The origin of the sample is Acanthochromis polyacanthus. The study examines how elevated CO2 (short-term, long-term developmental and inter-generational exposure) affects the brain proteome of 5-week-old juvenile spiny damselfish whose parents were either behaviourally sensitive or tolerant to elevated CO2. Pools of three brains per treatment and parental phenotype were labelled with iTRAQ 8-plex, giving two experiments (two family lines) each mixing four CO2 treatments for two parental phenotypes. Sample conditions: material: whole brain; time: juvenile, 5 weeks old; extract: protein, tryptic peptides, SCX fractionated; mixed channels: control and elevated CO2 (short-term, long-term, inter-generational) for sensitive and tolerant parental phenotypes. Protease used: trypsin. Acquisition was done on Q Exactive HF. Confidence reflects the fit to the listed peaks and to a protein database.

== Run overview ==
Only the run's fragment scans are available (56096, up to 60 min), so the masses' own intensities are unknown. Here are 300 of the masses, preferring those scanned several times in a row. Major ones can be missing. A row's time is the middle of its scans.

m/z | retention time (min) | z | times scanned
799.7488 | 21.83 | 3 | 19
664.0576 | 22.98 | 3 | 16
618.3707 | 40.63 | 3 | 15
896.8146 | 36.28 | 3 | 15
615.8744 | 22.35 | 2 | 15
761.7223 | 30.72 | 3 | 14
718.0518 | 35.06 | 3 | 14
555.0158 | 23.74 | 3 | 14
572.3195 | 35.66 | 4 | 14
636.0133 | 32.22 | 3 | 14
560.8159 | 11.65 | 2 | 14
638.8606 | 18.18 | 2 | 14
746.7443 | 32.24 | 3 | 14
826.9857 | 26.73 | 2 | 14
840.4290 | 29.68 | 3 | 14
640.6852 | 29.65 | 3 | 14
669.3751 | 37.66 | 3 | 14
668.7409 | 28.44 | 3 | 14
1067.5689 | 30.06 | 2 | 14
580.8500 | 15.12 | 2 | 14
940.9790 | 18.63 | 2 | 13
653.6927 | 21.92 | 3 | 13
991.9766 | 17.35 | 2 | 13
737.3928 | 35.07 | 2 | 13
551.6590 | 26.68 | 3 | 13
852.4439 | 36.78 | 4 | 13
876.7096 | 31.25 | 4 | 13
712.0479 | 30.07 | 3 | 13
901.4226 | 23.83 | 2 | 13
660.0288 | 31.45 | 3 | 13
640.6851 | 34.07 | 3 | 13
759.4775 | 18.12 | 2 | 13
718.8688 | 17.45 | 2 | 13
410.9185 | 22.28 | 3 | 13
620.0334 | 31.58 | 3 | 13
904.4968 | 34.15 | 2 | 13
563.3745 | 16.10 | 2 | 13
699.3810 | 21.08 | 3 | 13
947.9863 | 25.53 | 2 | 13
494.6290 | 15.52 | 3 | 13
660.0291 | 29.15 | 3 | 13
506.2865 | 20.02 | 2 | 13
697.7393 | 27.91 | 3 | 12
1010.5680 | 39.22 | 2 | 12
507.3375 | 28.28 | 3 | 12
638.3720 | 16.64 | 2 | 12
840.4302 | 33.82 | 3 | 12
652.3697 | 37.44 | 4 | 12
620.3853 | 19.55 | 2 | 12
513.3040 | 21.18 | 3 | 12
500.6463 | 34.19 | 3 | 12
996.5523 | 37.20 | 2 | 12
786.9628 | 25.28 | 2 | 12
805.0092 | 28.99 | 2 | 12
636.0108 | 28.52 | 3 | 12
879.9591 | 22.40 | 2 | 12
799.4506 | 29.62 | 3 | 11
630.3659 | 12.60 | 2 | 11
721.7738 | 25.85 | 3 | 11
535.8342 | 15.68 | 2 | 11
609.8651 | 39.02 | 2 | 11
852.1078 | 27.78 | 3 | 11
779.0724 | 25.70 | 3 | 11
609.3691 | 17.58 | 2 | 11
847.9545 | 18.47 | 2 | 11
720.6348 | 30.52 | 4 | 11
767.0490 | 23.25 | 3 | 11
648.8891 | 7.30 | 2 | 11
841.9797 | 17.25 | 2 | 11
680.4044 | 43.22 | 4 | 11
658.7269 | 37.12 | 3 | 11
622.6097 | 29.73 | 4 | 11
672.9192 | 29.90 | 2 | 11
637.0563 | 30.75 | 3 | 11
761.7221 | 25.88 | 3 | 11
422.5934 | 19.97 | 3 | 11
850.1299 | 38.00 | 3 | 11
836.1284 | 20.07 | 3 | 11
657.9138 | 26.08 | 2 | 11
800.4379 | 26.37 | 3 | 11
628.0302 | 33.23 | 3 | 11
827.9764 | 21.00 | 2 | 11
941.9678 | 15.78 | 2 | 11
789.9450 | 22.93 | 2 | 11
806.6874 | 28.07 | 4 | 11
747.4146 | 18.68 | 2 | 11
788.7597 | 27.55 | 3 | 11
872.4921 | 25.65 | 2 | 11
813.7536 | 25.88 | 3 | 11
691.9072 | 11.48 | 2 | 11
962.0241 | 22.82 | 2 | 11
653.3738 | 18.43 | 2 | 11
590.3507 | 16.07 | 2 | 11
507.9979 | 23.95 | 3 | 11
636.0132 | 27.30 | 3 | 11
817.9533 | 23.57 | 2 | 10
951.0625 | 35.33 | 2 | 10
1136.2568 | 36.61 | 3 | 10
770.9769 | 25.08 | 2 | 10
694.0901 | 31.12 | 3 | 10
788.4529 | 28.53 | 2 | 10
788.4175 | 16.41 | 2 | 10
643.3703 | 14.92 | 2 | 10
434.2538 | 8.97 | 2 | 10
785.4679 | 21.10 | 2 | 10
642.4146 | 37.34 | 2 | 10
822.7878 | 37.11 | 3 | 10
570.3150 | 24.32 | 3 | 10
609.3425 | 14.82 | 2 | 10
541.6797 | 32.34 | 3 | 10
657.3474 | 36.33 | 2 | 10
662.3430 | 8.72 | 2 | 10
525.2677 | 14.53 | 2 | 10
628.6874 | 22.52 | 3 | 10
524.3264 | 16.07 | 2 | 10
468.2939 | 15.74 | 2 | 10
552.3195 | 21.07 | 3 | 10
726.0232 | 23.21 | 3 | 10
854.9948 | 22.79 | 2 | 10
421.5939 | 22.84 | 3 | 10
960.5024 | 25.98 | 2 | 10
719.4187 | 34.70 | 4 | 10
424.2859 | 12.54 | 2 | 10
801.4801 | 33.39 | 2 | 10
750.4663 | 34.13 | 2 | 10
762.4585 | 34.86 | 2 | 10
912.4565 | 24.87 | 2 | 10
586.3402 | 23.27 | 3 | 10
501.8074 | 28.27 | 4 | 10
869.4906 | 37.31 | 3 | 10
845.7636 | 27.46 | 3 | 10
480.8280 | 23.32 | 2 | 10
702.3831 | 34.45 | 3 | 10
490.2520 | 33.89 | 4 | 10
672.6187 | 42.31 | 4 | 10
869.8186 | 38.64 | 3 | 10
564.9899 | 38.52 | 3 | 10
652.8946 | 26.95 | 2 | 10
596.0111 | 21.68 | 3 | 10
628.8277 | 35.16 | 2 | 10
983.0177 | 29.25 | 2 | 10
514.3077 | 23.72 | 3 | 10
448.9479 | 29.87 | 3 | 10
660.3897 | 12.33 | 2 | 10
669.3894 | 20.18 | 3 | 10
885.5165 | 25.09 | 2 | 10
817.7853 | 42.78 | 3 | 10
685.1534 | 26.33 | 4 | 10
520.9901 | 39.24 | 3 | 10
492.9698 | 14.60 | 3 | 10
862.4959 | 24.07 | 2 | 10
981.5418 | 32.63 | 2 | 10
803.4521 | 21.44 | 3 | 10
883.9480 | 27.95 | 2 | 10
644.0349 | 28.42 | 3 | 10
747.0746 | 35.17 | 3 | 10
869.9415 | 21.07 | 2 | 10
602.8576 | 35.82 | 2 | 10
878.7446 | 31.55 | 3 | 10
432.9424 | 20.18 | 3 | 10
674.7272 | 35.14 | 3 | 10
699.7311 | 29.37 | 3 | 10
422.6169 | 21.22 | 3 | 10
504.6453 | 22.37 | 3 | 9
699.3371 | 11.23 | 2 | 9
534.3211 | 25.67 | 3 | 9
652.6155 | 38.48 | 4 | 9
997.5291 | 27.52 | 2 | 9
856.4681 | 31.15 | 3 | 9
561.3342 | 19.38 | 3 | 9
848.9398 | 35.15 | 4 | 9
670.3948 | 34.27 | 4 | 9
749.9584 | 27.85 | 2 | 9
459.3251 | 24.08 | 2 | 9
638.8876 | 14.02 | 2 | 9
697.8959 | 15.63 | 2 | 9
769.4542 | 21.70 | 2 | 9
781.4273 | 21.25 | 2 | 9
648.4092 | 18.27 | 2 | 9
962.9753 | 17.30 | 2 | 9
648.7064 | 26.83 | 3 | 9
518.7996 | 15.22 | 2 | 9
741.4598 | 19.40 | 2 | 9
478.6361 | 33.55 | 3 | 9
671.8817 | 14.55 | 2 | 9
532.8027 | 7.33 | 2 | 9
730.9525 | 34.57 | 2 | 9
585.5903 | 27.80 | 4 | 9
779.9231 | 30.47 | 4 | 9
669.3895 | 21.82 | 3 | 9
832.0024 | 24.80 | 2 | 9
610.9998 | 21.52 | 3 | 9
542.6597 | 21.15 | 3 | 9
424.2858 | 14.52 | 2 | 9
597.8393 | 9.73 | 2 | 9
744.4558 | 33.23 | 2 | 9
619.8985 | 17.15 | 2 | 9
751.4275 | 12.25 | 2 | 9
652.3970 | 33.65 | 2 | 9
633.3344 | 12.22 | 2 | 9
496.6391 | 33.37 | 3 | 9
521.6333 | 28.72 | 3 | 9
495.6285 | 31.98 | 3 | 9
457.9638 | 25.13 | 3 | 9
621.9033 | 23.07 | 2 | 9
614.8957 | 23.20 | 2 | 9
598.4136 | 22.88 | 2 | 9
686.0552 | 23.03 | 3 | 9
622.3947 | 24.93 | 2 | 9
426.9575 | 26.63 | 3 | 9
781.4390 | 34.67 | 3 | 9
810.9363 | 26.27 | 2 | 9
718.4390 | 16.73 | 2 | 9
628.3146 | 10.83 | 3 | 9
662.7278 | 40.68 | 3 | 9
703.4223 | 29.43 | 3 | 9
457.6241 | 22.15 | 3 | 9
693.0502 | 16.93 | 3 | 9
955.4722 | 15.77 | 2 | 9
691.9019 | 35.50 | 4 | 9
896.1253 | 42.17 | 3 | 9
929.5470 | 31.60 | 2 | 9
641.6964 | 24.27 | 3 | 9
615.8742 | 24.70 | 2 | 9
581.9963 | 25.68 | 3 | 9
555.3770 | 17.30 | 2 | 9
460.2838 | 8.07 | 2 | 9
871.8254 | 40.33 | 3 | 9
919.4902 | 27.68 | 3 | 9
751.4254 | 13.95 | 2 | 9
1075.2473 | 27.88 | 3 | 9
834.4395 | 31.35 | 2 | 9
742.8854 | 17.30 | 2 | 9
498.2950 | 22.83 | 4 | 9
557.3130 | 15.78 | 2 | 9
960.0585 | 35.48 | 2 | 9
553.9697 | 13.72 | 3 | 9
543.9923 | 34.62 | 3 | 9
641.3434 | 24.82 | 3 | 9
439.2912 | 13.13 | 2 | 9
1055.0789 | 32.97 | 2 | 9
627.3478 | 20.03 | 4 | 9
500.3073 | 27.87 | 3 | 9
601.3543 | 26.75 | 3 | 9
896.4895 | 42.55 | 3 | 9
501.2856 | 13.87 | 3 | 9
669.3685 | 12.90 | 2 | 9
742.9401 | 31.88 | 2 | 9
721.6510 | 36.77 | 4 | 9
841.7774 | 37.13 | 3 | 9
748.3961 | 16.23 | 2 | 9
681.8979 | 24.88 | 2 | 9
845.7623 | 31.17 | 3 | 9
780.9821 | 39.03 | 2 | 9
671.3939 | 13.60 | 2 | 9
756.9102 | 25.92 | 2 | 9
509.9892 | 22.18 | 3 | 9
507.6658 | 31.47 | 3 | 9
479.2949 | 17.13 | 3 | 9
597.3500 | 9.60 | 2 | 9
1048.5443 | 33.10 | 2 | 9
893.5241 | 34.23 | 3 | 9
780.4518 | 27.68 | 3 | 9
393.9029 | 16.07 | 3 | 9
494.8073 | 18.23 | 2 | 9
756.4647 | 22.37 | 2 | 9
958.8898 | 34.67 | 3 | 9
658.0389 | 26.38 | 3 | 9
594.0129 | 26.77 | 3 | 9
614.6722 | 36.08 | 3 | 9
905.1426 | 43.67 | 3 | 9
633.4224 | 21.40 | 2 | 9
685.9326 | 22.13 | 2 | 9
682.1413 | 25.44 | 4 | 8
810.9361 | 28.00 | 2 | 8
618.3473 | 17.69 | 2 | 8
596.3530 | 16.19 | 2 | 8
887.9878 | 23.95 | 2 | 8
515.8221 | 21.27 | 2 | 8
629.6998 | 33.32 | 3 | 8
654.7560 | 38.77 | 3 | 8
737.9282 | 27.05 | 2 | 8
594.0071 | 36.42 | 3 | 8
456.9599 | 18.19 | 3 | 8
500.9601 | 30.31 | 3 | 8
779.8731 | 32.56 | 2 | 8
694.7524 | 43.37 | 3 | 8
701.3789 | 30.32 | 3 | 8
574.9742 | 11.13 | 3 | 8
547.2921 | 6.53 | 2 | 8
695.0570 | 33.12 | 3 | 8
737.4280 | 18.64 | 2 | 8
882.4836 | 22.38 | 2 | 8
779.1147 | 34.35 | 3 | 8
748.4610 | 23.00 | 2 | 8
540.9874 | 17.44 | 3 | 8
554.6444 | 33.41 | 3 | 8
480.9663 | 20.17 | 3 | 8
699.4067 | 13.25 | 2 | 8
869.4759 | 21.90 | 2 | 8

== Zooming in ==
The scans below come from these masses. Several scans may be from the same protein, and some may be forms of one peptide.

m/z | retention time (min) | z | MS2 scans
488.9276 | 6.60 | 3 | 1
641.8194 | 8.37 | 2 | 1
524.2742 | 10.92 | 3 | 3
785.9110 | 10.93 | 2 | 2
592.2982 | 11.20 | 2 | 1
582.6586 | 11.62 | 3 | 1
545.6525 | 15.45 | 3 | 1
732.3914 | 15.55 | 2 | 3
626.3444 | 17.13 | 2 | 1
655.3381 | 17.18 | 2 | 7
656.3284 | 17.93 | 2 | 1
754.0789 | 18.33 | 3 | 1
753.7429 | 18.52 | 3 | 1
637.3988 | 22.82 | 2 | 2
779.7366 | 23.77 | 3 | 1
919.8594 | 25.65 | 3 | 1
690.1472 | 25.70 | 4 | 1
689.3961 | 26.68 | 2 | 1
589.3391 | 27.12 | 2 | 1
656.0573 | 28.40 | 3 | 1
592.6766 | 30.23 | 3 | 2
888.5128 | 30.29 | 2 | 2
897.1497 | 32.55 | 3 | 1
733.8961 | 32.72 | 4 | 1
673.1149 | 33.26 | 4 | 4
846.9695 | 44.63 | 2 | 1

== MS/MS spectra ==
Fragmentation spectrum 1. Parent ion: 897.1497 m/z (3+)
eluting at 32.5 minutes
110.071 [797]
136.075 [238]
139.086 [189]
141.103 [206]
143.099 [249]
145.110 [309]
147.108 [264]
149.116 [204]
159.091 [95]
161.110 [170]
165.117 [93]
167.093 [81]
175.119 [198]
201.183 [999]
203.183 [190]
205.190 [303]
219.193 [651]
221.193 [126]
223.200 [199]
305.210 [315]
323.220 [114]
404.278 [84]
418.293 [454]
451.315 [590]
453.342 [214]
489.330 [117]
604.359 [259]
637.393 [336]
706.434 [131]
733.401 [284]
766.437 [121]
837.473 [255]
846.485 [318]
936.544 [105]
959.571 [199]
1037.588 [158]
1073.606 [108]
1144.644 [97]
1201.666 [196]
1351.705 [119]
Fragment matches: Imm-H 110.071, Imm-W 159.091, cleaved tag 305.210, b1 418.293, y1 451.315, b2 489.330, b3 604.359, y2 637.393, b4 733.401, y3 766.437, y4 837.473, b5 846.485, y5 936.544, b6 959.571, y6 1037.588, b7 1073.606, b8 1144.644, b9 1201.666, y10 1351.705
ID: (itraq8)-LADELINAGHGDAATVAEWK(itraq8)
Probability: 99%
Source protein: a variant or close relative of Spectrin beta chain (A0A3Q1EEU2)

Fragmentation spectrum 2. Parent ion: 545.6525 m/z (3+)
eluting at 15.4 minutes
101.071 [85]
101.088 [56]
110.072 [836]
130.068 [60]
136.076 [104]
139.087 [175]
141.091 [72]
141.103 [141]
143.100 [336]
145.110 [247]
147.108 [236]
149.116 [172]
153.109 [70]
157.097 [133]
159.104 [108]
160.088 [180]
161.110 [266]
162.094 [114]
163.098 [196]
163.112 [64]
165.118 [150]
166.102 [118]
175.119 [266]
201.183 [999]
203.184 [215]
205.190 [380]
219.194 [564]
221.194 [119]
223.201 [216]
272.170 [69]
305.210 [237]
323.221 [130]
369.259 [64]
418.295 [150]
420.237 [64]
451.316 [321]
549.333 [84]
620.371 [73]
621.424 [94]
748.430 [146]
Fragment matches: Imm-Q 101.071, Imm-H 110.072, cleaved tag 305.210, b1 418.295, y1 451.316, b2 549.333, b3 620.371, y3 621.424, b4 748.430
ID: (itraq8)-LMAQHEGIK(itraq8)
Probability: 99%
Source protein: a variant or close relative of Spectrin beta chain (A0A3Q1EEU2)

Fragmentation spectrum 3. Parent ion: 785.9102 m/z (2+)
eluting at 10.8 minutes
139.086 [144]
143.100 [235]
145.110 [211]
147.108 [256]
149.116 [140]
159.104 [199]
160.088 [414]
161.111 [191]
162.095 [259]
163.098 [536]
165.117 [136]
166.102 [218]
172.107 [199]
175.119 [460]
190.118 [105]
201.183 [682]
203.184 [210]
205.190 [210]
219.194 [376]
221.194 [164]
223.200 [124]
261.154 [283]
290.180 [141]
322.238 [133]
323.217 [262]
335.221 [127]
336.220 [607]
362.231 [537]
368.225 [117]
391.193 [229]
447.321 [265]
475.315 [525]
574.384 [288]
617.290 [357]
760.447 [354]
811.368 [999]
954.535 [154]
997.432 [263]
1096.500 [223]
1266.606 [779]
Fragment matches: y1 175.119, b1 362.231, y3 391.193, a2 447.321, b2 475.315, b3 574.384, y5 617.290, b5 760.447, y7 811.368, b7 954.535, y9 997.432, y10 1096.500
ID: (itraq8)-GLVADGHPESER
Probability: 99%
Source protein: a variant or close relative of Spectrin beta chain (A0A3Q1EEU2)

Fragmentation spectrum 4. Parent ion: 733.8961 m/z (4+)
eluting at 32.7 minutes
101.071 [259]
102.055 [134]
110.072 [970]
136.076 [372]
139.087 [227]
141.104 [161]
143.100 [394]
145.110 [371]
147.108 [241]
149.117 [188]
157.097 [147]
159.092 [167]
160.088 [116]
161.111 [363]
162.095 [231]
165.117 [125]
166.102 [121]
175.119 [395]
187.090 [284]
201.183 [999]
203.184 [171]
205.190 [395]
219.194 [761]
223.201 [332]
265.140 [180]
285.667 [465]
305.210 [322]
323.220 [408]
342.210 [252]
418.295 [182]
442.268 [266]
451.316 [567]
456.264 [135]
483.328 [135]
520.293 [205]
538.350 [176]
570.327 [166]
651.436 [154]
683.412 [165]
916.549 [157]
Fragment matches: Imm-Q 101.071, Imm-E 102.055, Imm-H 110.072, Imm-Y 136.076, b2^2+ 285.667, cleaved tag 305.210, b3^2+ 342.210, b1 442.268, y1 451.316, b5^2+ 456.264, b6^2+ 520.293, y2 538.350, b2 570.327, y3 651.436, b3 683.412, y5 916.549
ID: (itraq8)-HQIVEQAVEDYAETVHQLSK(itraq8)
Probability: 90%
Source protein: a variant or close relative of Spectrin beta chain (A0A3Q1EEU2)

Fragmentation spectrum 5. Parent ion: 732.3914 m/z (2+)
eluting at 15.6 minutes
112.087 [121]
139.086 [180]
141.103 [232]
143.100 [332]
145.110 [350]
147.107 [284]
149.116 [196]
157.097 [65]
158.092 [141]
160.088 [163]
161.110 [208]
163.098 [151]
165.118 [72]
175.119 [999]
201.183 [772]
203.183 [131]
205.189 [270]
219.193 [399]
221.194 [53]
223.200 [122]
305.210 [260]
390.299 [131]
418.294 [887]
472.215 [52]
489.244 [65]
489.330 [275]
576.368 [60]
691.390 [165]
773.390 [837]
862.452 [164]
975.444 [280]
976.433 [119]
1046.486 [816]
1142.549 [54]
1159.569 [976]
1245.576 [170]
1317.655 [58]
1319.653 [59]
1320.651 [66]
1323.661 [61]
Fragment matches: Imm-R-17 112.087, y1-17 158.092, y1 175.119, cleaved tag 305.210, a1 390.299, b1 418.294, y4-17 472.215, y4 489.244, b2 489.330, b3 576.368, b4 691.390, y7 773.390, b6 862.452, y9 975.444, y10 1046.486
ID: (itraq8)-LASDGNINAER
Probability: 99%
Source protein: a variant or close relative of Spectrin beta chain (A0A3Q1EEU2)

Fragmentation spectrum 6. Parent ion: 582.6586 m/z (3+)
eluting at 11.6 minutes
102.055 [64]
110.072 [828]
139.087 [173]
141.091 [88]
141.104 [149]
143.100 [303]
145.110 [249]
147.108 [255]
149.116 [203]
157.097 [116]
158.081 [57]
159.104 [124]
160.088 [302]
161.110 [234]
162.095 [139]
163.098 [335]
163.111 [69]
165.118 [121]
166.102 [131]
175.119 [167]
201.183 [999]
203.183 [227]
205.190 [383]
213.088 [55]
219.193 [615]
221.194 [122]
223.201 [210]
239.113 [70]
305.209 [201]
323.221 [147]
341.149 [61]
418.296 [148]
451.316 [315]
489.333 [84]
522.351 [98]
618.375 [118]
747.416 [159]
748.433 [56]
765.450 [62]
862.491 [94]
Fragment matches: Imm-E 102.055, Imm-H 110.072, cleaved tag 305.209, b1 418.296, y1 451.316, b2 489.333, y2 522.351, b3 618.375, b4 747.416, y5 862.491
ID: (itraq8)-LAEEHPDQAK(itraq8)
Probability: 99%
Source protein: a variant or close relative of Spectrin beta chain (A0A3Q1EEU2)

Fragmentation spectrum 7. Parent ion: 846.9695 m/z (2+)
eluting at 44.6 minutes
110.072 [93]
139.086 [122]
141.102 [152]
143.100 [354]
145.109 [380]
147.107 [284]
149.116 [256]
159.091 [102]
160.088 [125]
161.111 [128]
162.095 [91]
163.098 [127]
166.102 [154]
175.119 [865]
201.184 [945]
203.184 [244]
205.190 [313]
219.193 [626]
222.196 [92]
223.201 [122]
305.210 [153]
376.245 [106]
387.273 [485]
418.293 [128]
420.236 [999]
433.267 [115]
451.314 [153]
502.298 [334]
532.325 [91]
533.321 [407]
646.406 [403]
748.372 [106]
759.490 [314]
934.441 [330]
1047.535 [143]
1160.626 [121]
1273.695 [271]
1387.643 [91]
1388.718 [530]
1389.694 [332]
Fragment matches: Imm-W 159.091, y1 175.119, cleaved tag 305.210, y3 387.273, b1 420.236, y4 502.298, b2 533.321, b3 646.406, y6 748.372, b4 759.490, y7 934.441, y8 1047.535, y9 1160.626, y10 1273.695
ID: (itraq8)-DLLLWMDDVIR
Probability: 99%
Source protein: a variant or close relative of Spectrin beta chain (A0A3Q1EEU2)

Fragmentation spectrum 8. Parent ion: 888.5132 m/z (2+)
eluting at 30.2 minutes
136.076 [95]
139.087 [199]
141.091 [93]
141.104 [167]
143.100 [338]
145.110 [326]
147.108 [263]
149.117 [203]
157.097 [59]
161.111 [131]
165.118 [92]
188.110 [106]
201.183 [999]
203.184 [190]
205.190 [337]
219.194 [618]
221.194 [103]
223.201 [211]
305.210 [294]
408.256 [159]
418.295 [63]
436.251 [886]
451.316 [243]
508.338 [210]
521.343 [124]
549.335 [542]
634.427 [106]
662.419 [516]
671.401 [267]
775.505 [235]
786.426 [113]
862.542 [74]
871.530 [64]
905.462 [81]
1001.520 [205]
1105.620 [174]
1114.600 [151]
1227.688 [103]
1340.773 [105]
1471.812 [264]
Fragment matches: Imm-Y 136.076, cleaved tag 305.210, a1 408.256, b1 436.251, y1 451.316, y2 508.338, a2 521.343, b2 549.335, a3 634.427, b3 662.419, y3 671.401, b4 775.505, y4 786.426, b5 862.542, y6 1001.520, b7 1105.620, y7 1114.600, y8 1227.688, y9 1340.773
ID: (itraq8)-MLLLSQDYGK(itraq8)
Probability: 99%
Source protein: a variant or close relative of Spectrin beta chain (A0A3Q1EEU2)

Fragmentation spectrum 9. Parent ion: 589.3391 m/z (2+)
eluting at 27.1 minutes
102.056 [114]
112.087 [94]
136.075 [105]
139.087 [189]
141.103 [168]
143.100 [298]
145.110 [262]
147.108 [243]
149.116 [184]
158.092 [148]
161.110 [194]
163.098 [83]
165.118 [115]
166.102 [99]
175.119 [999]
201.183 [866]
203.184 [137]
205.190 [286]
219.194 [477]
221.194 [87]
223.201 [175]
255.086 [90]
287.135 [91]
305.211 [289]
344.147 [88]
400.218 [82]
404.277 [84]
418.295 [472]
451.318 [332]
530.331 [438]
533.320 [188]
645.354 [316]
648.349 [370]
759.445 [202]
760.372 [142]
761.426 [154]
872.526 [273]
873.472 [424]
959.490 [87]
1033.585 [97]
Fragment matches: Imm-E 102.056, Imm-R-17 112.087, y1-17 158.092, y1 175.119, y2-17 287.135, cleaved tag 305.211, int DDI 344.147, y3-17 400.218, b1 418.295, y4 530.331, b2 533.320, y5 645.354, b3 648.349, y6 760.372, b4 761.426
ID: (itraq8)-IDDILER
Probability: 98%
Source protein: a variant or close relative of Spectrin beta chain (A0A3Q1EEU2)

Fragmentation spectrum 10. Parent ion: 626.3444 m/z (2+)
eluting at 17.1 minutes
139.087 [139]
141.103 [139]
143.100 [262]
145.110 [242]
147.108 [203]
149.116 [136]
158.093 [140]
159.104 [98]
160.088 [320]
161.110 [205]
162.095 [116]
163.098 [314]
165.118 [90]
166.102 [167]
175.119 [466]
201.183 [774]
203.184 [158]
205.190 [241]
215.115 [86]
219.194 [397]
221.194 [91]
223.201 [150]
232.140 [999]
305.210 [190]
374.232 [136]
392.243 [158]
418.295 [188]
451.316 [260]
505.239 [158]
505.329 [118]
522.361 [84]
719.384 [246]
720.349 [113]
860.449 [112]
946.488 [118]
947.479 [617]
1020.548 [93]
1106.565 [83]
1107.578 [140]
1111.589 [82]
Fragment matches: y1-17 158.093, y1 175.119, y2-17 215.115, y2 232.140, cleaved tag 305.210, b1 392.243, y5 505.239, b2 505.329, y8 860.449, b7 1020.548
ID: (itraq8)-SLLEASDGR
Probability: 99%
Source protein: a variant or close relative of Spectrin beta chain (A0A3Q1EEU2)

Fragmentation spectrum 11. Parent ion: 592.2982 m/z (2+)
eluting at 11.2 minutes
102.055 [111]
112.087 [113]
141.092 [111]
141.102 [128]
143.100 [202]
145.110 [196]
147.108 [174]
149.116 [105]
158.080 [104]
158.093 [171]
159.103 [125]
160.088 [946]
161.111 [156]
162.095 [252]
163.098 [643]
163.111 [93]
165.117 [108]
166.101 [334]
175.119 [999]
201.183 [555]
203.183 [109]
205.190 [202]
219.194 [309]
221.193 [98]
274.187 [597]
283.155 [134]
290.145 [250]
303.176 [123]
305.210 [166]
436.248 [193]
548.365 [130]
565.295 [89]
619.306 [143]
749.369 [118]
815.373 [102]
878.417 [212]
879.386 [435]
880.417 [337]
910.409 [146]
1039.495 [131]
Fragment matches: Imm-E 102.055, Imm-R-17 112.087, y1-17 158.093, y1 175.119, y2 274.187, cleaved tag 305.210, b1 436.248, b2 565.295, y5 619.306, b5 910.409
ID: (itraq8)-MESEEVR
Probability: 60%
Source protein: a variant or close relative of Spectrin beta chain (A0A3Q1EEU2), if the peptide is right

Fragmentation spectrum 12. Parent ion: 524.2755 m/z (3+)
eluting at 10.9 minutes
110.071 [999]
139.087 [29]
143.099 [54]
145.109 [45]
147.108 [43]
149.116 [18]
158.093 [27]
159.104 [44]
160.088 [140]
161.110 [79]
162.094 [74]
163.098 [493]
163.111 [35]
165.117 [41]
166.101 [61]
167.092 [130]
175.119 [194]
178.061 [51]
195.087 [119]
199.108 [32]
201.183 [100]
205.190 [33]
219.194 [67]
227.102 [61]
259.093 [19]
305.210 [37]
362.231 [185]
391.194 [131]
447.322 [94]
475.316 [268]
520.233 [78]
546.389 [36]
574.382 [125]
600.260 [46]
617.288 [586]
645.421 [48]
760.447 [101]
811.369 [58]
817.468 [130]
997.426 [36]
Same neutral mass as scan 3, in a different charge state and at about the same time. Recurring here: that scan's b2, b3, b5, y1, y3, y5, y7 and y9.
Fragment matches: Imm-H 110.071, y1-17 158.093, int GH-28 167.092, y1 175.119, int GH 195.087, int PE-28 199.108, int PE 227.102, cleaved tag 305.210, b1 362.231, y3 391.194, a2 447.322, b2 475.316, y4 520.233, a3 546.389, b3 574.382, y5-17 600.260, y5 617.288, b4 645.421, b5 760.447, y7 811.369, b6 817.468, y9 997.426
ID: (itraq8)-GLVADGHPESER
Probability: 99%
Source protein: a variant or close relative of Spectrin beta chain (A0A3Q1EEU2)

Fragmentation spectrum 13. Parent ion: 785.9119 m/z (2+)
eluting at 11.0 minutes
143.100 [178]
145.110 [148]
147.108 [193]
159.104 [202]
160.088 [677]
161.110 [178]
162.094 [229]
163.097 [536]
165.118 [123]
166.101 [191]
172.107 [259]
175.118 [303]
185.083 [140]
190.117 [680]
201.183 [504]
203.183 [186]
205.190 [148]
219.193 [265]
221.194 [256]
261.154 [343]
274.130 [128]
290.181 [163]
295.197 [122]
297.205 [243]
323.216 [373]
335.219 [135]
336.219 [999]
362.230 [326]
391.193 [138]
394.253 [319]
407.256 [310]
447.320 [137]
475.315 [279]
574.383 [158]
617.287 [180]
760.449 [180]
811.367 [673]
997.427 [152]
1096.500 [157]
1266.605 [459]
The same precursor as scan 3 and at about the same time. Recurring here: that scan's b3, b5, y1, y3, y5, y7, y9 and y10.
Fragment matches: y1 175.118, b1 362.230, y3 391.193, a2 447.320, b2 475.315, b3 574.383, y5 617.287, b5 760.449, y7 811.367, y9 997.427, y10 1096.500
ID: (itraq8)-GLVADGHPESER
Probability: 99%
Source protein: a variant or close relative of Spectrin beta chain (A0A3Q1EEU2)

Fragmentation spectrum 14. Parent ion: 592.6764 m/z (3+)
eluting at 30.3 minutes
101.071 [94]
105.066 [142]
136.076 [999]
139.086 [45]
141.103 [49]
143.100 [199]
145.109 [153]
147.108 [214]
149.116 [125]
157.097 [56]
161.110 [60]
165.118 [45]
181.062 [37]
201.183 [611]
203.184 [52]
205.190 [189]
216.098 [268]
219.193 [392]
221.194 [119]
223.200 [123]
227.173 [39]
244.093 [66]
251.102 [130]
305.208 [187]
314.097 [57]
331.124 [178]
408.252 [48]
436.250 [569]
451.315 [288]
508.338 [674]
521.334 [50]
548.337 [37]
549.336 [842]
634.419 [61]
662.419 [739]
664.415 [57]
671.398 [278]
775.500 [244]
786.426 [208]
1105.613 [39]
Same neutral mass as scan 8, in a different charge state and at about the same time. Shared peaks include scan 8's b2, b3, b4, b7, y1, y2, y3 and y4.
Fragment matches: Imm-Q 101.071, Imm-Y 136.076, int SQ 216.098, int LL 227.173, int QD 244.093, cleaved tag 305.208, int SQD 331.124, a1 408.252, b1 436.250, y1 451.315, y2 508.338, a2 521.334, b2 549.336, a3 634.419, b3 662.419, y3 671.398, b4 775.500, y4 786.426, b7 1105.613
ID: (itraq8)-MLLLSQDYGK(itraq8)
Probability: 99%
Source protein: a variant or close relative of Spectrin beta chain (A0A3Q1EEU2)

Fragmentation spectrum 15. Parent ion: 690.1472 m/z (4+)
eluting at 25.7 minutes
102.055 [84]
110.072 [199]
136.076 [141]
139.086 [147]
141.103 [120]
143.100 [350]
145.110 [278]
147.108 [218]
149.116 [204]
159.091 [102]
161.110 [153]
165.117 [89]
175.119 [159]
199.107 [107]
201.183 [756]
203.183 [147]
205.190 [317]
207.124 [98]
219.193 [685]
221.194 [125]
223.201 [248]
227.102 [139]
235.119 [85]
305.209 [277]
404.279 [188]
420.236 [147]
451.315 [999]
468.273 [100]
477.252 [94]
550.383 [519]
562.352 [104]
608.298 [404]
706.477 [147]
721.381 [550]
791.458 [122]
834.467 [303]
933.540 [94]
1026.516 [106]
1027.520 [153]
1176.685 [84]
Fragment matches: Imm-E 102.055, cleaved tag 305.209, b1 420.236, y1 451.315, b2 477.252, y2 550.383, b3 608.298, b4 721.381, b9^2+ 791.458, b5 834.467, b6 933.540, y8 1176.685
ID: (itraq8)-DGMLLVSEK(itraq8)PETEAVVK(itraq8)
Probability: 99%
Source protein: a variant or close relative of Spectrin beta chain (A0A3Q1EEU2)

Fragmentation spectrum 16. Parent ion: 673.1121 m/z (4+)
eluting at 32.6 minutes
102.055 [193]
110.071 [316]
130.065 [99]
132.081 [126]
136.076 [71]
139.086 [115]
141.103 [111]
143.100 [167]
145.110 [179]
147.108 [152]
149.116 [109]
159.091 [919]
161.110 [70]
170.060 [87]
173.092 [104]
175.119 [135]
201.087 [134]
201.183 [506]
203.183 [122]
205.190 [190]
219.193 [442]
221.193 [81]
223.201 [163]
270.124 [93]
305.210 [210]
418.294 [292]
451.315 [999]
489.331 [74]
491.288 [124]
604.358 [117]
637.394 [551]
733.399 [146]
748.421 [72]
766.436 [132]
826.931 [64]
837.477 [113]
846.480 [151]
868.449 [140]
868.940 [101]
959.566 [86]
The same neutral mass as scan 1, in a different charge state and at about the same time. Shared peaks include that scan's b3, b4, b5, b6, y1, y2, y3 and y4.
Fragment matches: Imm-E 102.055, Imm-H 110.071, Imm-W 159.091, int AT 173.092, int AE 201.087, cleaved tag 305.210, b1 418.294, y1 451.315, b2 489.331, b3 604.358, y2 637.394, b4 733.399, y3-18 748.421, y3 766.436, b14^2+ 826.931, y4 837.477, b5 846.480, b15-18^2+ 868.449, b15-17^2+ 868.940, b6 959.566
ID: (itraq8)-LADELINAGHGDAATVAEWK(itraq8)
Probability: 99%
Source protein: a variant or close relative of Spectrin beta chain (A0A3Q1EEU2)

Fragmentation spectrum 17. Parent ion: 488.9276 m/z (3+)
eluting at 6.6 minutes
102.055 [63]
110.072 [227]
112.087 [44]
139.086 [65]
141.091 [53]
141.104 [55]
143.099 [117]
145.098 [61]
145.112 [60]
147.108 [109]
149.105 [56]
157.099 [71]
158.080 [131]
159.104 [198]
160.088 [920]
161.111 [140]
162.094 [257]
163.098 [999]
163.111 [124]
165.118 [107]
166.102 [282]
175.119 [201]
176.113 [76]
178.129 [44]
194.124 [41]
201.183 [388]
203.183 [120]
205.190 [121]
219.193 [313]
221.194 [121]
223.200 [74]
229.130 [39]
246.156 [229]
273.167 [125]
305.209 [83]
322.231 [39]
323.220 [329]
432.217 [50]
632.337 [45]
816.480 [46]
Fragment matches: Imm-E 102.055, Imm-R-17 112.087, y1 175.119, y2-17 229.130, y2 246.156, y4 432.217, y6 632.337
ID: (itraq8)-NREESLGEAR
Probability: 90%
Source protein: a variant or close relative of Spectrin beta chain (A0A3Q1EEU2)

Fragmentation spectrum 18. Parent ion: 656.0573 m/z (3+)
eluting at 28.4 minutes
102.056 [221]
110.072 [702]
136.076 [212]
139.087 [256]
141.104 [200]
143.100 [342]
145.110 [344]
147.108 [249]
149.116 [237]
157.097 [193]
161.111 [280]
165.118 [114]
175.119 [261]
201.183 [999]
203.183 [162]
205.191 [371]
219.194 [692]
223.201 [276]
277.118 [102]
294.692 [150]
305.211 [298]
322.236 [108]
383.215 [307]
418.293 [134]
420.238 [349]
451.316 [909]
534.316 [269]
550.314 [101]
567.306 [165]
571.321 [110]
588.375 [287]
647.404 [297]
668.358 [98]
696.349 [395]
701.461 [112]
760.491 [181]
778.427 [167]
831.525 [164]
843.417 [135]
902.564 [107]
Fragment matches: Imm-E 102.056, Imm-H 110.072, y2^2+ 294.692, cleaved tag 305.211, y1 451.316, b2 534.316, y2 588.375, b3 647.404, y3 701.461, b4 760.491, b5 831.525, b6 902.564
ID: (itraq8)-TQILAASFELHK(itraq8)
Probability: 99%
Source protein: a variant or close relative of Spectrin beta chain (A0A3Q1EEU2)

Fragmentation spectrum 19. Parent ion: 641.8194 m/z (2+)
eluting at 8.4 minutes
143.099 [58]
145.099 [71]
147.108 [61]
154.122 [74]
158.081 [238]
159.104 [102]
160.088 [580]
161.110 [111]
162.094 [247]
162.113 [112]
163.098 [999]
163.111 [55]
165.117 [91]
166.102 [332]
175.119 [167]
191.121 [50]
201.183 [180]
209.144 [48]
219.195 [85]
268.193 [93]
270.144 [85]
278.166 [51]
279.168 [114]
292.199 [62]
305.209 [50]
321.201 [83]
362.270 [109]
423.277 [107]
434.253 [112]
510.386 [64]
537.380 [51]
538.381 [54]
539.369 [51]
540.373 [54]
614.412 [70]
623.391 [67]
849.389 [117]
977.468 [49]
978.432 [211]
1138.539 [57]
Fragment matches: y1 175.119, b1 434.253, y8 849.389
ID: (itraq8)-ETGMAGQER
Probability: 90%
Source protein: a variant or close relative of Spectrin beta chain (A0A3Q1EEU2)

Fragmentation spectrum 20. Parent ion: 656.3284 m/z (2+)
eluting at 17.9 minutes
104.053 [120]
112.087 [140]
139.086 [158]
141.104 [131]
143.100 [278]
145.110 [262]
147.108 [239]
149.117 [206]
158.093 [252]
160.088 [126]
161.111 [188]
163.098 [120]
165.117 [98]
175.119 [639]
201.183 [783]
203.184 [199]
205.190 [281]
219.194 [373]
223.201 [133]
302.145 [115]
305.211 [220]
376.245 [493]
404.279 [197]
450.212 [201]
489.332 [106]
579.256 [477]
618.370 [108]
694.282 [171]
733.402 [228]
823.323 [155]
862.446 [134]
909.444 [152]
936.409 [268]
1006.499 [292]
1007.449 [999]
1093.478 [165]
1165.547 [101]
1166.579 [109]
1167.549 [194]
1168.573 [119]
Fragment matches: Imm-M 104.053, Imm-R-17 112.087, y1-17 158.093, y1 175.119, y3-17 302.145, cleaved tag 305.211, b1 376.245, y4 450.212, b2 489.332, y5 579.256, b3 618.370, y6 694.282, b4 733.402, y7 823.323, b5 862.446, y8 936.409
ID: (itraq8)-ALEDEMSGR
Probability: 99%
Source protein: a variant or close relative of Spectrin beta chain (A0A3Q1EEU2)

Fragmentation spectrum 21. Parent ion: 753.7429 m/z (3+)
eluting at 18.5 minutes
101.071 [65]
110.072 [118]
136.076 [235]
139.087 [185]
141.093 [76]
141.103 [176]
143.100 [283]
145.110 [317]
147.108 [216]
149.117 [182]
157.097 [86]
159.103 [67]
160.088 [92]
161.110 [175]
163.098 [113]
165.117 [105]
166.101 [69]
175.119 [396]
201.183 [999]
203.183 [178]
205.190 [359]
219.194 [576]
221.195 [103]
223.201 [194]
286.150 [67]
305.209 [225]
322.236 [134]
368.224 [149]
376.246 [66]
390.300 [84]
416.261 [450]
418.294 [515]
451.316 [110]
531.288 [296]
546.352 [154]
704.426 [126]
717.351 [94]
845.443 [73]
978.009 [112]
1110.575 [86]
Fragment matches: Imm-Q 101.071, Imm-Y 136.076, y1 175.119, y2-17 286.150, a1 390.300, y3 416.261, b1 418.294, y4 531.288, b2 546.352, b4 704.426, y6 717.351, b8 1110.575
ID: (itraq8)-LQSAYAGDK(itraq8)ADDIQR
Probability: 99%
Source protein: a variant or close relative of Spectrin beta chain (A0A3Q1EEU2)

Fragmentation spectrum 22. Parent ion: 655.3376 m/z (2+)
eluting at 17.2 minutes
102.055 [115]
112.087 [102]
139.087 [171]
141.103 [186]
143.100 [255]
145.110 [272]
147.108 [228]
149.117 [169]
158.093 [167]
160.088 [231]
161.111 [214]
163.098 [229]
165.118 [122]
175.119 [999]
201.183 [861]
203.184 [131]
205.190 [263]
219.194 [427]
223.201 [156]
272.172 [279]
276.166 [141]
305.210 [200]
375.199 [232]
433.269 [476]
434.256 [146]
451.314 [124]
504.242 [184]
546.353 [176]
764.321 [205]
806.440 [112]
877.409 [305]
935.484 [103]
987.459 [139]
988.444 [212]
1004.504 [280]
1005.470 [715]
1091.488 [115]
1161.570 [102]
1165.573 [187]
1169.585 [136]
Fragment matches: Imm-E 102.055, Imm-R-17 112.087, y1-17 158.093, y1 175.119, cleaved tag 305.210, y3 375.199, b1 433.269, y4 504.242, b2 546.353, y6 764.321, b4 806.440, y7 877.409, b5 935.484
ID: (itraq8)-QLMEEAER
Probability: 99%
Source protein: a variant or close relative of Spectrin beta chain (A0A3Q1EEU2)

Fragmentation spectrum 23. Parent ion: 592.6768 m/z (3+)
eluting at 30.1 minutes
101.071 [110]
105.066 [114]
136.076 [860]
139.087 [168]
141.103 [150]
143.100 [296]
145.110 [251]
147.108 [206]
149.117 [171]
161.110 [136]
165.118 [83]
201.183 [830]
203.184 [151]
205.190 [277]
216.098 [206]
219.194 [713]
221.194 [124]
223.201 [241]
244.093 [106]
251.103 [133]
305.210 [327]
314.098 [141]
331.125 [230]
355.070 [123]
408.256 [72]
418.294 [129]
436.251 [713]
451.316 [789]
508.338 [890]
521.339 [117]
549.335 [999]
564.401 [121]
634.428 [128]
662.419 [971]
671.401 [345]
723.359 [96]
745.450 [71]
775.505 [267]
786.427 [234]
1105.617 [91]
The same precursor as scan 14 and at about the same time. Recurring here: scan 14's b2, b3, b4, b7, y1, y2, y3 and y4.
Fragment matches: Imm-Q 101.071, Imm-Y 136.076, int SQ 216.098, int QD 244.093, cleaved tag 305.210, int SQD 331.125, a1 408.256, b1 436.251, y1 451.316, y2 508.338, a2 521.339, b2 549.335, a3 634.428, b3 662.419, y3 671.401, b4 775.505, y4 786.427, b7 1105.617
ID: (itraq8)-MLLLSQDYGK(itraq8)
Probability: 99%
Source protein: a variant or close relative of Spectrin beta chain (A0A3Q1EEU2)

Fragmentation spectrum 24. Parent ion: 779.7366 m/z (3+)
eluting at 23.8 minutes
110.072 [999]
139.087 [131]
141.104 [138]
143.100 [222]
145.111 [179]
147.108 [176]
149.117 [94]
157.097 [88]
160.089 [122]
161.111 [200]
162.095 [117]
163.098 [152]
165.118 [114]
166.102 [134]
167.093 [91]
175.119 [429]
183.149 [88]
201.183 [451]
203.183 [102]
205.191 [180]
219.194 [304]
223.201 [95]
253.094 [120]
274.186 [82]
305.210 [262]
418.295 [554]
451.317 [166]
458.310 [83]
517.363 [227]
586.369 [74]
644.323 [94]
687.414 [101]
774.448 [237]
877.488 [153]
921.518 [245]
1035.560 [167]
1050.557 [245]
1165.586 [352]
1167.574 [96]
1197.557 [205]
Fragment matches: Imm-H 110.072, y1 175.119, int HD 253.094, y2 274.186, cleaved tag 305.210, b1 418.295, y4 458.310, b2 517.363, y5 586.369, b10^2+ 644.323, y6 687.414, y7 774.448, b6 877.488, y8 921.518, b8 1035.560, y9 1050.557, y10 1165.586
ID: (itraq8)-IVSSGETGHDEFSTQALVR
Probability: 99%
Source protein: a variant or close relative of Spectrin beta chain (A0A3Q1EEU2)

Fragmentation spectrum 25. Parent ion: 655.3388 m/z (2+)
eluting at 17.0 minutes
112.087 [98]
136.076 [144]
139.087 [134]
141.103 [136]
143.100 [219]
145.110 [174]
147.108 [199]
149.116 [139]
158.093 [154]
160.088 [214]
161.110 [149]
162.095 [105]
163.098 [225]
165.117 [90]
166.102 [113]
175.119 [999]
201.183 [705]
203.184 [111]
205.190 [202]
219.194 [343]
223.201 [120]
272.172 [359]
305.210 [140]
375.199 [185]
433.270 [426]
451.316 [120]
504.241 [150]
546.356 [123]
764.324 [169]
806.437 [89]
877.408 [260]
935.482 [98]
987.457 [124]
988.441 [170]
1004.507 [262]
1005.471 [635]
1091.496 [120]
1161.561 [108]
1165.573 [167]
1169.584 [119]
Same precursor as scan 22 and at about the same time. Recurring here: scan 22's b2, b4, b5, y1, y3, y4, y6 and y7.
Fragment matches: Imm-R-17 112.087, y1-17 158.093, y1 175.119, y3 375.199, b1 433.270, y4 504.241, b2 546.356, y6 764.324, b4 806.437, y7 877.408, b5 935.482
ID: (itraq8)-QLMEEAER
Probability: 99%
Source protein: a variant or close relative of Spectrin beta chain (A0A3Q1EEU2)

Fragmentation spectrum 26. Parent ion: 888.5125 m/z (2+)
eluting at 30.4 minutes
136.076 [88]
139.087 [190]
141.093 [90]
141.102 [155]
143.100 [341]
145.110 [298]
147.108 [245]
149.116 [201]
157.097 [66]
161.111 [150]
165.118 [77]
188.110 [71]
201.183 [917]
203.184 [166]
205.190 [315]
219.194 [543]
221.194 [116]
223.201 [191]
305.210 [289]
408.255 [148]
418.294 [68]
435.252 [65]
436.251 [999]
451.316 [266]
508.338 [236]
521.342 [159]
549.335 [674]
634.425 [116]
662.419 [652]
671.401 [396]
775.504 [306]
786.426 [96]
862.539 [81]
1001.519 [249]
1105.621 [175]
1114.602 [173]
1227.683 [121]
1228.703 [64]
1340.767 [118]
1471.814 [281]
Same precursor as scan 8 and at about the same time. Recurring here: that scan's y1, y2, y3, y4, y6, y7, y8 and y9.
Fragment matches: Imm-Y 136.076, cleaved tag 305.210, a1 408.255, b1 436.251, y1 451.316, y2 508.338, a2 521.342, b2 549.335, a3 634.425, b3 662.419, y3 671.401, b4 775.504, y4 786.426, b5 862.539, y6 1001.519, b7 1105.621, y7 1114.602, y8 1227.683, y9 1340.767
ID: (itraq8)-MLLLSQDYGK(itraq8)
Probability: 99%
Source protein: a variant or close relative of Spectrin beta chain (A0A3Q1EEU2)

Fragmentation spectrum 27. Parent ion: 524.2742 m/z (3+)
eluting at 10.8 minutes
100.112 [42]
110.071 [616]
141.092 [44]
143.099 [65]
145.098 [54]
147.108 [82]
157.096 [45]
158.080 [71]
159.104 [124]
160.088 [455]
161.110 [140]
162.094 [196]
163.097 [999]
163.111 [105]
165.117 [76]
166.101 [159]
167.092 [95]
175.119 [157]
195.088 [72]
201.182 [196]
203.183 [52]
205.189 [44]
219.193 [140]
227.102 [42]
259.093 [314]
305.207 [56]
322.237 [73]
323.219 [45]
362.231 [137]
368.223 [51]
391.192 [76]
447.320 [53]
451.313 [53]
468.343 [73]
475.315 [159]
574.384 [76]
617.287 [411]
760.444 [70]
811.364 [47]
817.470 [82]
Same precursor as scan 12 and at about the same time. Recurring here: that scan's b2, b3, b5, b6, y1, y3, y5 and y7.
Fragment matches: Imm-H 110.071, y1 175.119, b1 362.231, y3 391.192, a2 447.320, b2 475.315, b3 574.384, y5 617.287, b5 760.444, y7 811.364, b6 817.470
ID: (itraq8)-GLVADGHPESER
Probability: 99%
Source protein: a variant or close relative of Spectrin beta chain (A0A3Q1EEU2)

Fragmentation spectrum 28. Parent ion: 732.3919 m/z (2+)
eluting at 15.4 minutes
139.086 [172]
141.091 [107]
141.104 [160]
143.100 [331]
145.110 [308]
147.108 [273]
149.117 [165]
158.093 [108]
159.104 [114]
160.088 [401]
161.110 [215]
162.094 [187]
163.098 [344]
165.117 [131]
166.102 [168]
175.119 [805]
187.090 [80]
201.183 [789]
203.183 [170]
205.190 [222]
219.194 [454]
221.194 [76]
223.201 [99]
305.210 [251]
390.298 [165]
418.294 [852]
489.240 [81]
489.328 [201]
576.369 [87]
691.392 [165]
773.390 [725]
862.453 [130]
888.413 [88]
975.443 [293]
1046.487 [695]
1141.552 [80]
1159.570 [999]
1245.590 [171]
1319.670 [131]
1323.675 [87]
The same precursor as scan 5 and at about the same time. Shared peaks include scan 5's b3, b4, b6, y1, y4, y7, y9 and y10.
Fragment matches: y1-17 158.093, y1 175.119, cleaved tag 305.210, a1 390.298, b1 418.294, y4 489.240, b2 489.328, b3 576.369, b4 691.392, y7 773.390, b6 862.453, y8 888.413, y9 975.443, y10 1046.487
ID: (itraq8)-LASDGNINAER
Probability: 99%
Source protein: a variant or close relative of Spectrin beta chain (A0A3Q1EEU2)

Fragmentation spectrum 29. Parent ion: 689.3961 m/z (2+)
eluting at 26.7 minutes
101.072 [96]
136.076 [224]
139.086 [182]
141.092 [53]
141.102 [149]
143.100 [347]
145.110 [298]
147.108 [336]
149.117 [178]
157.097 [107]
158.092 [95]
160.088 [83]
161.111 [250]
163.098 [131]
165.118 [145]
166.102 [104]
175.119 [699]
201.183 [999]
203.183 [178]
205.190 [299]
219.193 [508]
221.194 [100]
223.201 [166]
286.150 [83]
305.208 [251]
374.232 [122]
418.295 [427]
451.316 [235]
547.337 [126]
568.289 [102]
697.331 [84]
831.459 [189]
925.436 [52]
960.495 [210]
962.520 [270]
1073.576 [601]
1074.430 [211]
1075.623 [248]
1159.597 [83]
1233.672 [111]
Fragment matches: Imm-Q 101.072, y1-17 158.092, y1 175.119, y2-17 286.150, b1 418.295, b2 547.337, y7 831.459, y8 960.495, b6 962.520, b7 1075.623
ID: (itraq8)-LEMNLGLQR
Probability: 99%
Source protein: a variant or close relative of Spectrin beta chain (A0A3Q1EEU2)

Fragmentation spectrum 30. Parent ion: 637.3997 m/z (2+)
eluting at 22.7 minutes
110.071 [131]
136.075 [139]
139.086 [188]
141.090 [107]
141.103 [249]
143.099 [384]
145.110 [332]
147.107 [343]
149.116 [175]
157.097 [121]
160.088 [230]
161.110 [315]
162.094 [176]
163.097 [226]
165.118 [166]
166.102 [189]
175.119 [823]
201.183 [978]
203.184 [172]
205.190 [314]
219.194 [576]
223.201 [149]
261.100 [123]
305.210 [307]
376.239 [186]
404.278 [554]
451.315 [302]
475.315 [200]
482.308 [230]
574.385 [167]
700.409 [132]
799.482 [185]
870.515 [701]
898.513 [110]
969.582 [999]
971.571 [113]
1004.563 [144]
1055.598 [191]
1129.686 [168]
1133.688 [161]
Fragment matches: y1 175.119, cleaved tag 305.210, b1 404.278, b2 475.315, b3 574.385, y6 700.409, y7 799.482, y8 870.515
ID: (itraq8)-VAVVNQIAR
Probability: 99%
Source protein: a variant or close relative of Spectrin beta chain (A0A3Q1EEU2)

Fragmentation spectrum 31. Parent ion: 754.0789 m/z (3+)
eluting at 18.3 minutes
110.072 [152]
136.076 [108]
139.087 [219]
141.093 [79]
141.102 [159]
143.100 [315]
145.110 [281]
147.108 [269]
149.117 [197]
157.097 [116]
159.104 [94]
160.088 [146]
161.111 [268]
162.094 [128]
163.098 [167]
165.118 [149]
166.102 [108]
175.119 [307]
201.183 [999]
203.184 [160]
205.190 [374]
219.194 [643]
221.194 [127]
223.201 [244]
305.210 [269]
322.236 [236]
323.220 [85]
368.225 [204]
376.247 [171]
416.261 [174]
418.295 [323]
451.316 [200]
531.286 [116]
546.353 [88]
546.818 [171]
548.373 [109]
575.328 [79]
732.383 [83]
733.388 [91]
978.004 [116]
Fragment matches: Imm-Y 136.076, y1 175.119, cleaved tag 305.210, y3 416.261, b1 418.295, y4 531.286, b2 546.353, y7^2+ 575.328
ID: (itraq8)-LQSAYAGDK(itraq8)ADDIQR as its M+1 isotope
Probability: 90%
Source protein: a variant or close relative of Spectrin beta chain (A0A3Q1EEU2)

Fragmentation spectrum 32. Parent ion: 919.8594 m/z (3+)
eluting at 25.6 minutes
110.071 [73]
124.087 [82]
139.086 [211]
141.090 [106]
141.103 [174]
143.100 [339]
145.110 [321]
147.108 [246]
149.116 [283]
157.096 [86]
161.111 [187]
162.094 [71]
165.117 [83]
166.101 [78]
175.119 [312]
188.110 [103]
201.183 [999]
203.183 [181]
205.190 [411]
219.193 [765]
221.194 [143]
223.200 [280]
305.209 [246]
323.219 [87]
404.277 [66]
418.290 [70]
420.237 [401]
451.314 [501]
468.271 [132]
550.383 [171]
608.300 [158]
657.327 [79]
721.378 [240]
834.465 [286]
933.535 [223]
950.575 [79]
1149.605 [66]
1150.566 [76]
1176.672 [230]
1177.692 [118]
The same neutral mass as scan 15, at another charge and at about the same time. Recurring here: scan 15's b1, b3, b4, b5, b6, y1, y2 and y8.
Fragment matches: cleaved tag 305.209, b1 420.237, y1 451.314, y2 550.383, b3 608.300, b4 721.378, b5 834.465, b6 933.535, y6 950.575, b8 1149.605, y8 1176.672
ID: (itraq8)-DGMLLVSEK(itraq8)PETEAVVK(itraq8)
Probability: 90%
Source protein: a variant or close relative of Spectrin beta chain (A0A3Q1EEU2)

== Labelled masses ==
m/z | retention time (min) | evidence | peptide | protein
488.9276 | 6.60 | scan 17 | (itraq8)-NREESLGEAR | a variant or close relative of Spectrin beta chain (A0A3Q1EEU2)
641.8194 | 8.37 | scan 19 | (itraq8)-ETGMAGQER | a variant or close relative of Spectrin beta chain (A0A3Q1EEU2)
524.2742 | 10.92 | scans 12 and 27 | (itraq8)-GLVADGHPESER | a variant or close relative of Spectrin beta chain (A0A3Q1EEU2)
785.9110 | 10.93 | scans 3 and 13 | (itraq8)-GLVADGHPESER | a variant or close relative of Spectrin beta chain (A0A3Q1EEU2)
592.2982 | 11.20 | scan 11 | (itraq8)-MESEEVR (uncertain) | a variant or close relative of Spectrin beta chain (A0A3Q1EEU2), if the peptide is right
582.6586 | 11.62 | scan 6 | (itraq8)-LAEEHPDQAK(itraq8) | a variant or close relative of Spectrin beta chain (A0A3Q1EEU2)
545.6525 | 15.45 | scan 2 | (itraq8)-LMAQHEGIK(itraq8) | a variant or close relative of Spectrin beta chain (A0A3Q1EEU2)
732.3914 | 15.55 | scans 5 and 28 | (itraq8)-LASDGNINAER | a variant or close relative of Spectrin beta chain (A0A3Q1EEU2)
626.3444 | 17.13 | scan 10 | (itraq8)-SLLEASDGR | a variant or close relative of Spectrin beta chain (A0A3Q1EEU2)
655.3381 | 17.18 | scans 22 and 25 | (itraq8)-QLMEEAER | a variant or close relative of Spectrin beta chain (A0A3Q1EEU2)
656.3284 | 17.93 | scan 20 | (itraq8)-ALEDEMSGR | a variant or close relative of Spectrin beta chain (A0A3Q1EEU2)
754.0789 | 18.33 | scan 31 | (itraq8)-LQSAYAGDK(itraq8)ADDIQR as its M+1 isotope | a variant or close relative of Spectrin beta chain (A0A3Q1EEU2)
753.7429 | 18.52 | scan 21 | (itraq8)-LQSAYAGDK(itraq8)ADDIQR | a variant or close relative of Spectrin beta chain (A0A3Q1EEU2)
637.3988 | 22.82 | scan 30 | (itraq8)-VAVVNQIAR | a variant or close relative of Spectrin beta chain (A0A3Q1EEU2)
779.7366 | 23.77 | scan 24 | (itraq8)-IVSSGETGHDEFSTQALVR | a variant or close relative of Spectrin beta chain (A0A3Q1EEU2)
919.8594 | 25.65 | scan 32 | (itraq8)-DGMLLVSEK(itraq8)PETEAVVK(itraq8) | a variant or close relative of Spectrin beta chain (A0A3Q1EEU2)
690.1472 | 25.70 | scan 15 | (itraq8)-DGMLLVSEK(itraq8)PETEAVVK(itraq8) | a variant or close relative of Spectrin beta chain (A0A3Q1EEU2)
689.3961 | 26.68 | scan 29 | (itraq8)-LEMNLGLQR | a variant or close relative of Spectrin beta chain (A0A3Q1EEU2)
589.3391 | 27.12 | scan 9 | (itraq8)-IDDILER | a variant or close relative of Spectrin beta chain (A0A3Q1EEU2)
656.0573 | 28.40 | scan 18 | (itraq8)-TQILAASFELHK(itraq8) | a variant or close relative of Spectrin beta chain (A0A3Q1EEU2)
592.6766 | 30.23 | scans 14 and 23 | (itraq8)-MLLLSQDYGK(itraq8) | a variant or close relative of Spectrin beta chain (A0A3Q1EEU2)
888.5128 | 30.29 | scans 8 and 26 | (itraq8)-MLLLSQDYGK(itraq8) | a variant or close relative of Spectrin beta chain (A0A3Q1EEU2)
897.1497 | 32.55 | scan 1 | (itraq8)-LADELINAGHGDAATVAEWK(itraq8) | a variant or close relative of Spectrin beta chain (A0A3Q1EEU2)
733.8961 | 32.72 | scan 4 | (itraq8)-HQIVEQAVEDYAETVHQLSK(itraq8) | a variant or close relative of Spectrin beta chain (A0A3Q1EEU2)
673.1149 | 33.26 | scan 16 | (itraq8)-LADELINAGHGDAATVAEWK(itraq8) | a variant or close relative of Spectrin beta chain (A0A3Q1EEU2)
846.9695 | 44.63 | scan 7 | (itraq8)-DLLLWMDDVIR | a variant or close relative of Spectrin beta chain (A0A3Q1EEU2)

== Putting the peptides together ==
- Scans 1, 2, 3, 4, 5, 6, 7, 8, 9, 10, 12, 13, 14, 15, 16, 17, 18, 19, 20, 21, 22, 23, 24, 25, 26, 27, 28, 29, 30, 31 and 32: 20 peptides of Spectrin beta chain (A0A3Q1EEU2) or of its close relatives. Scan 11 may belong here too.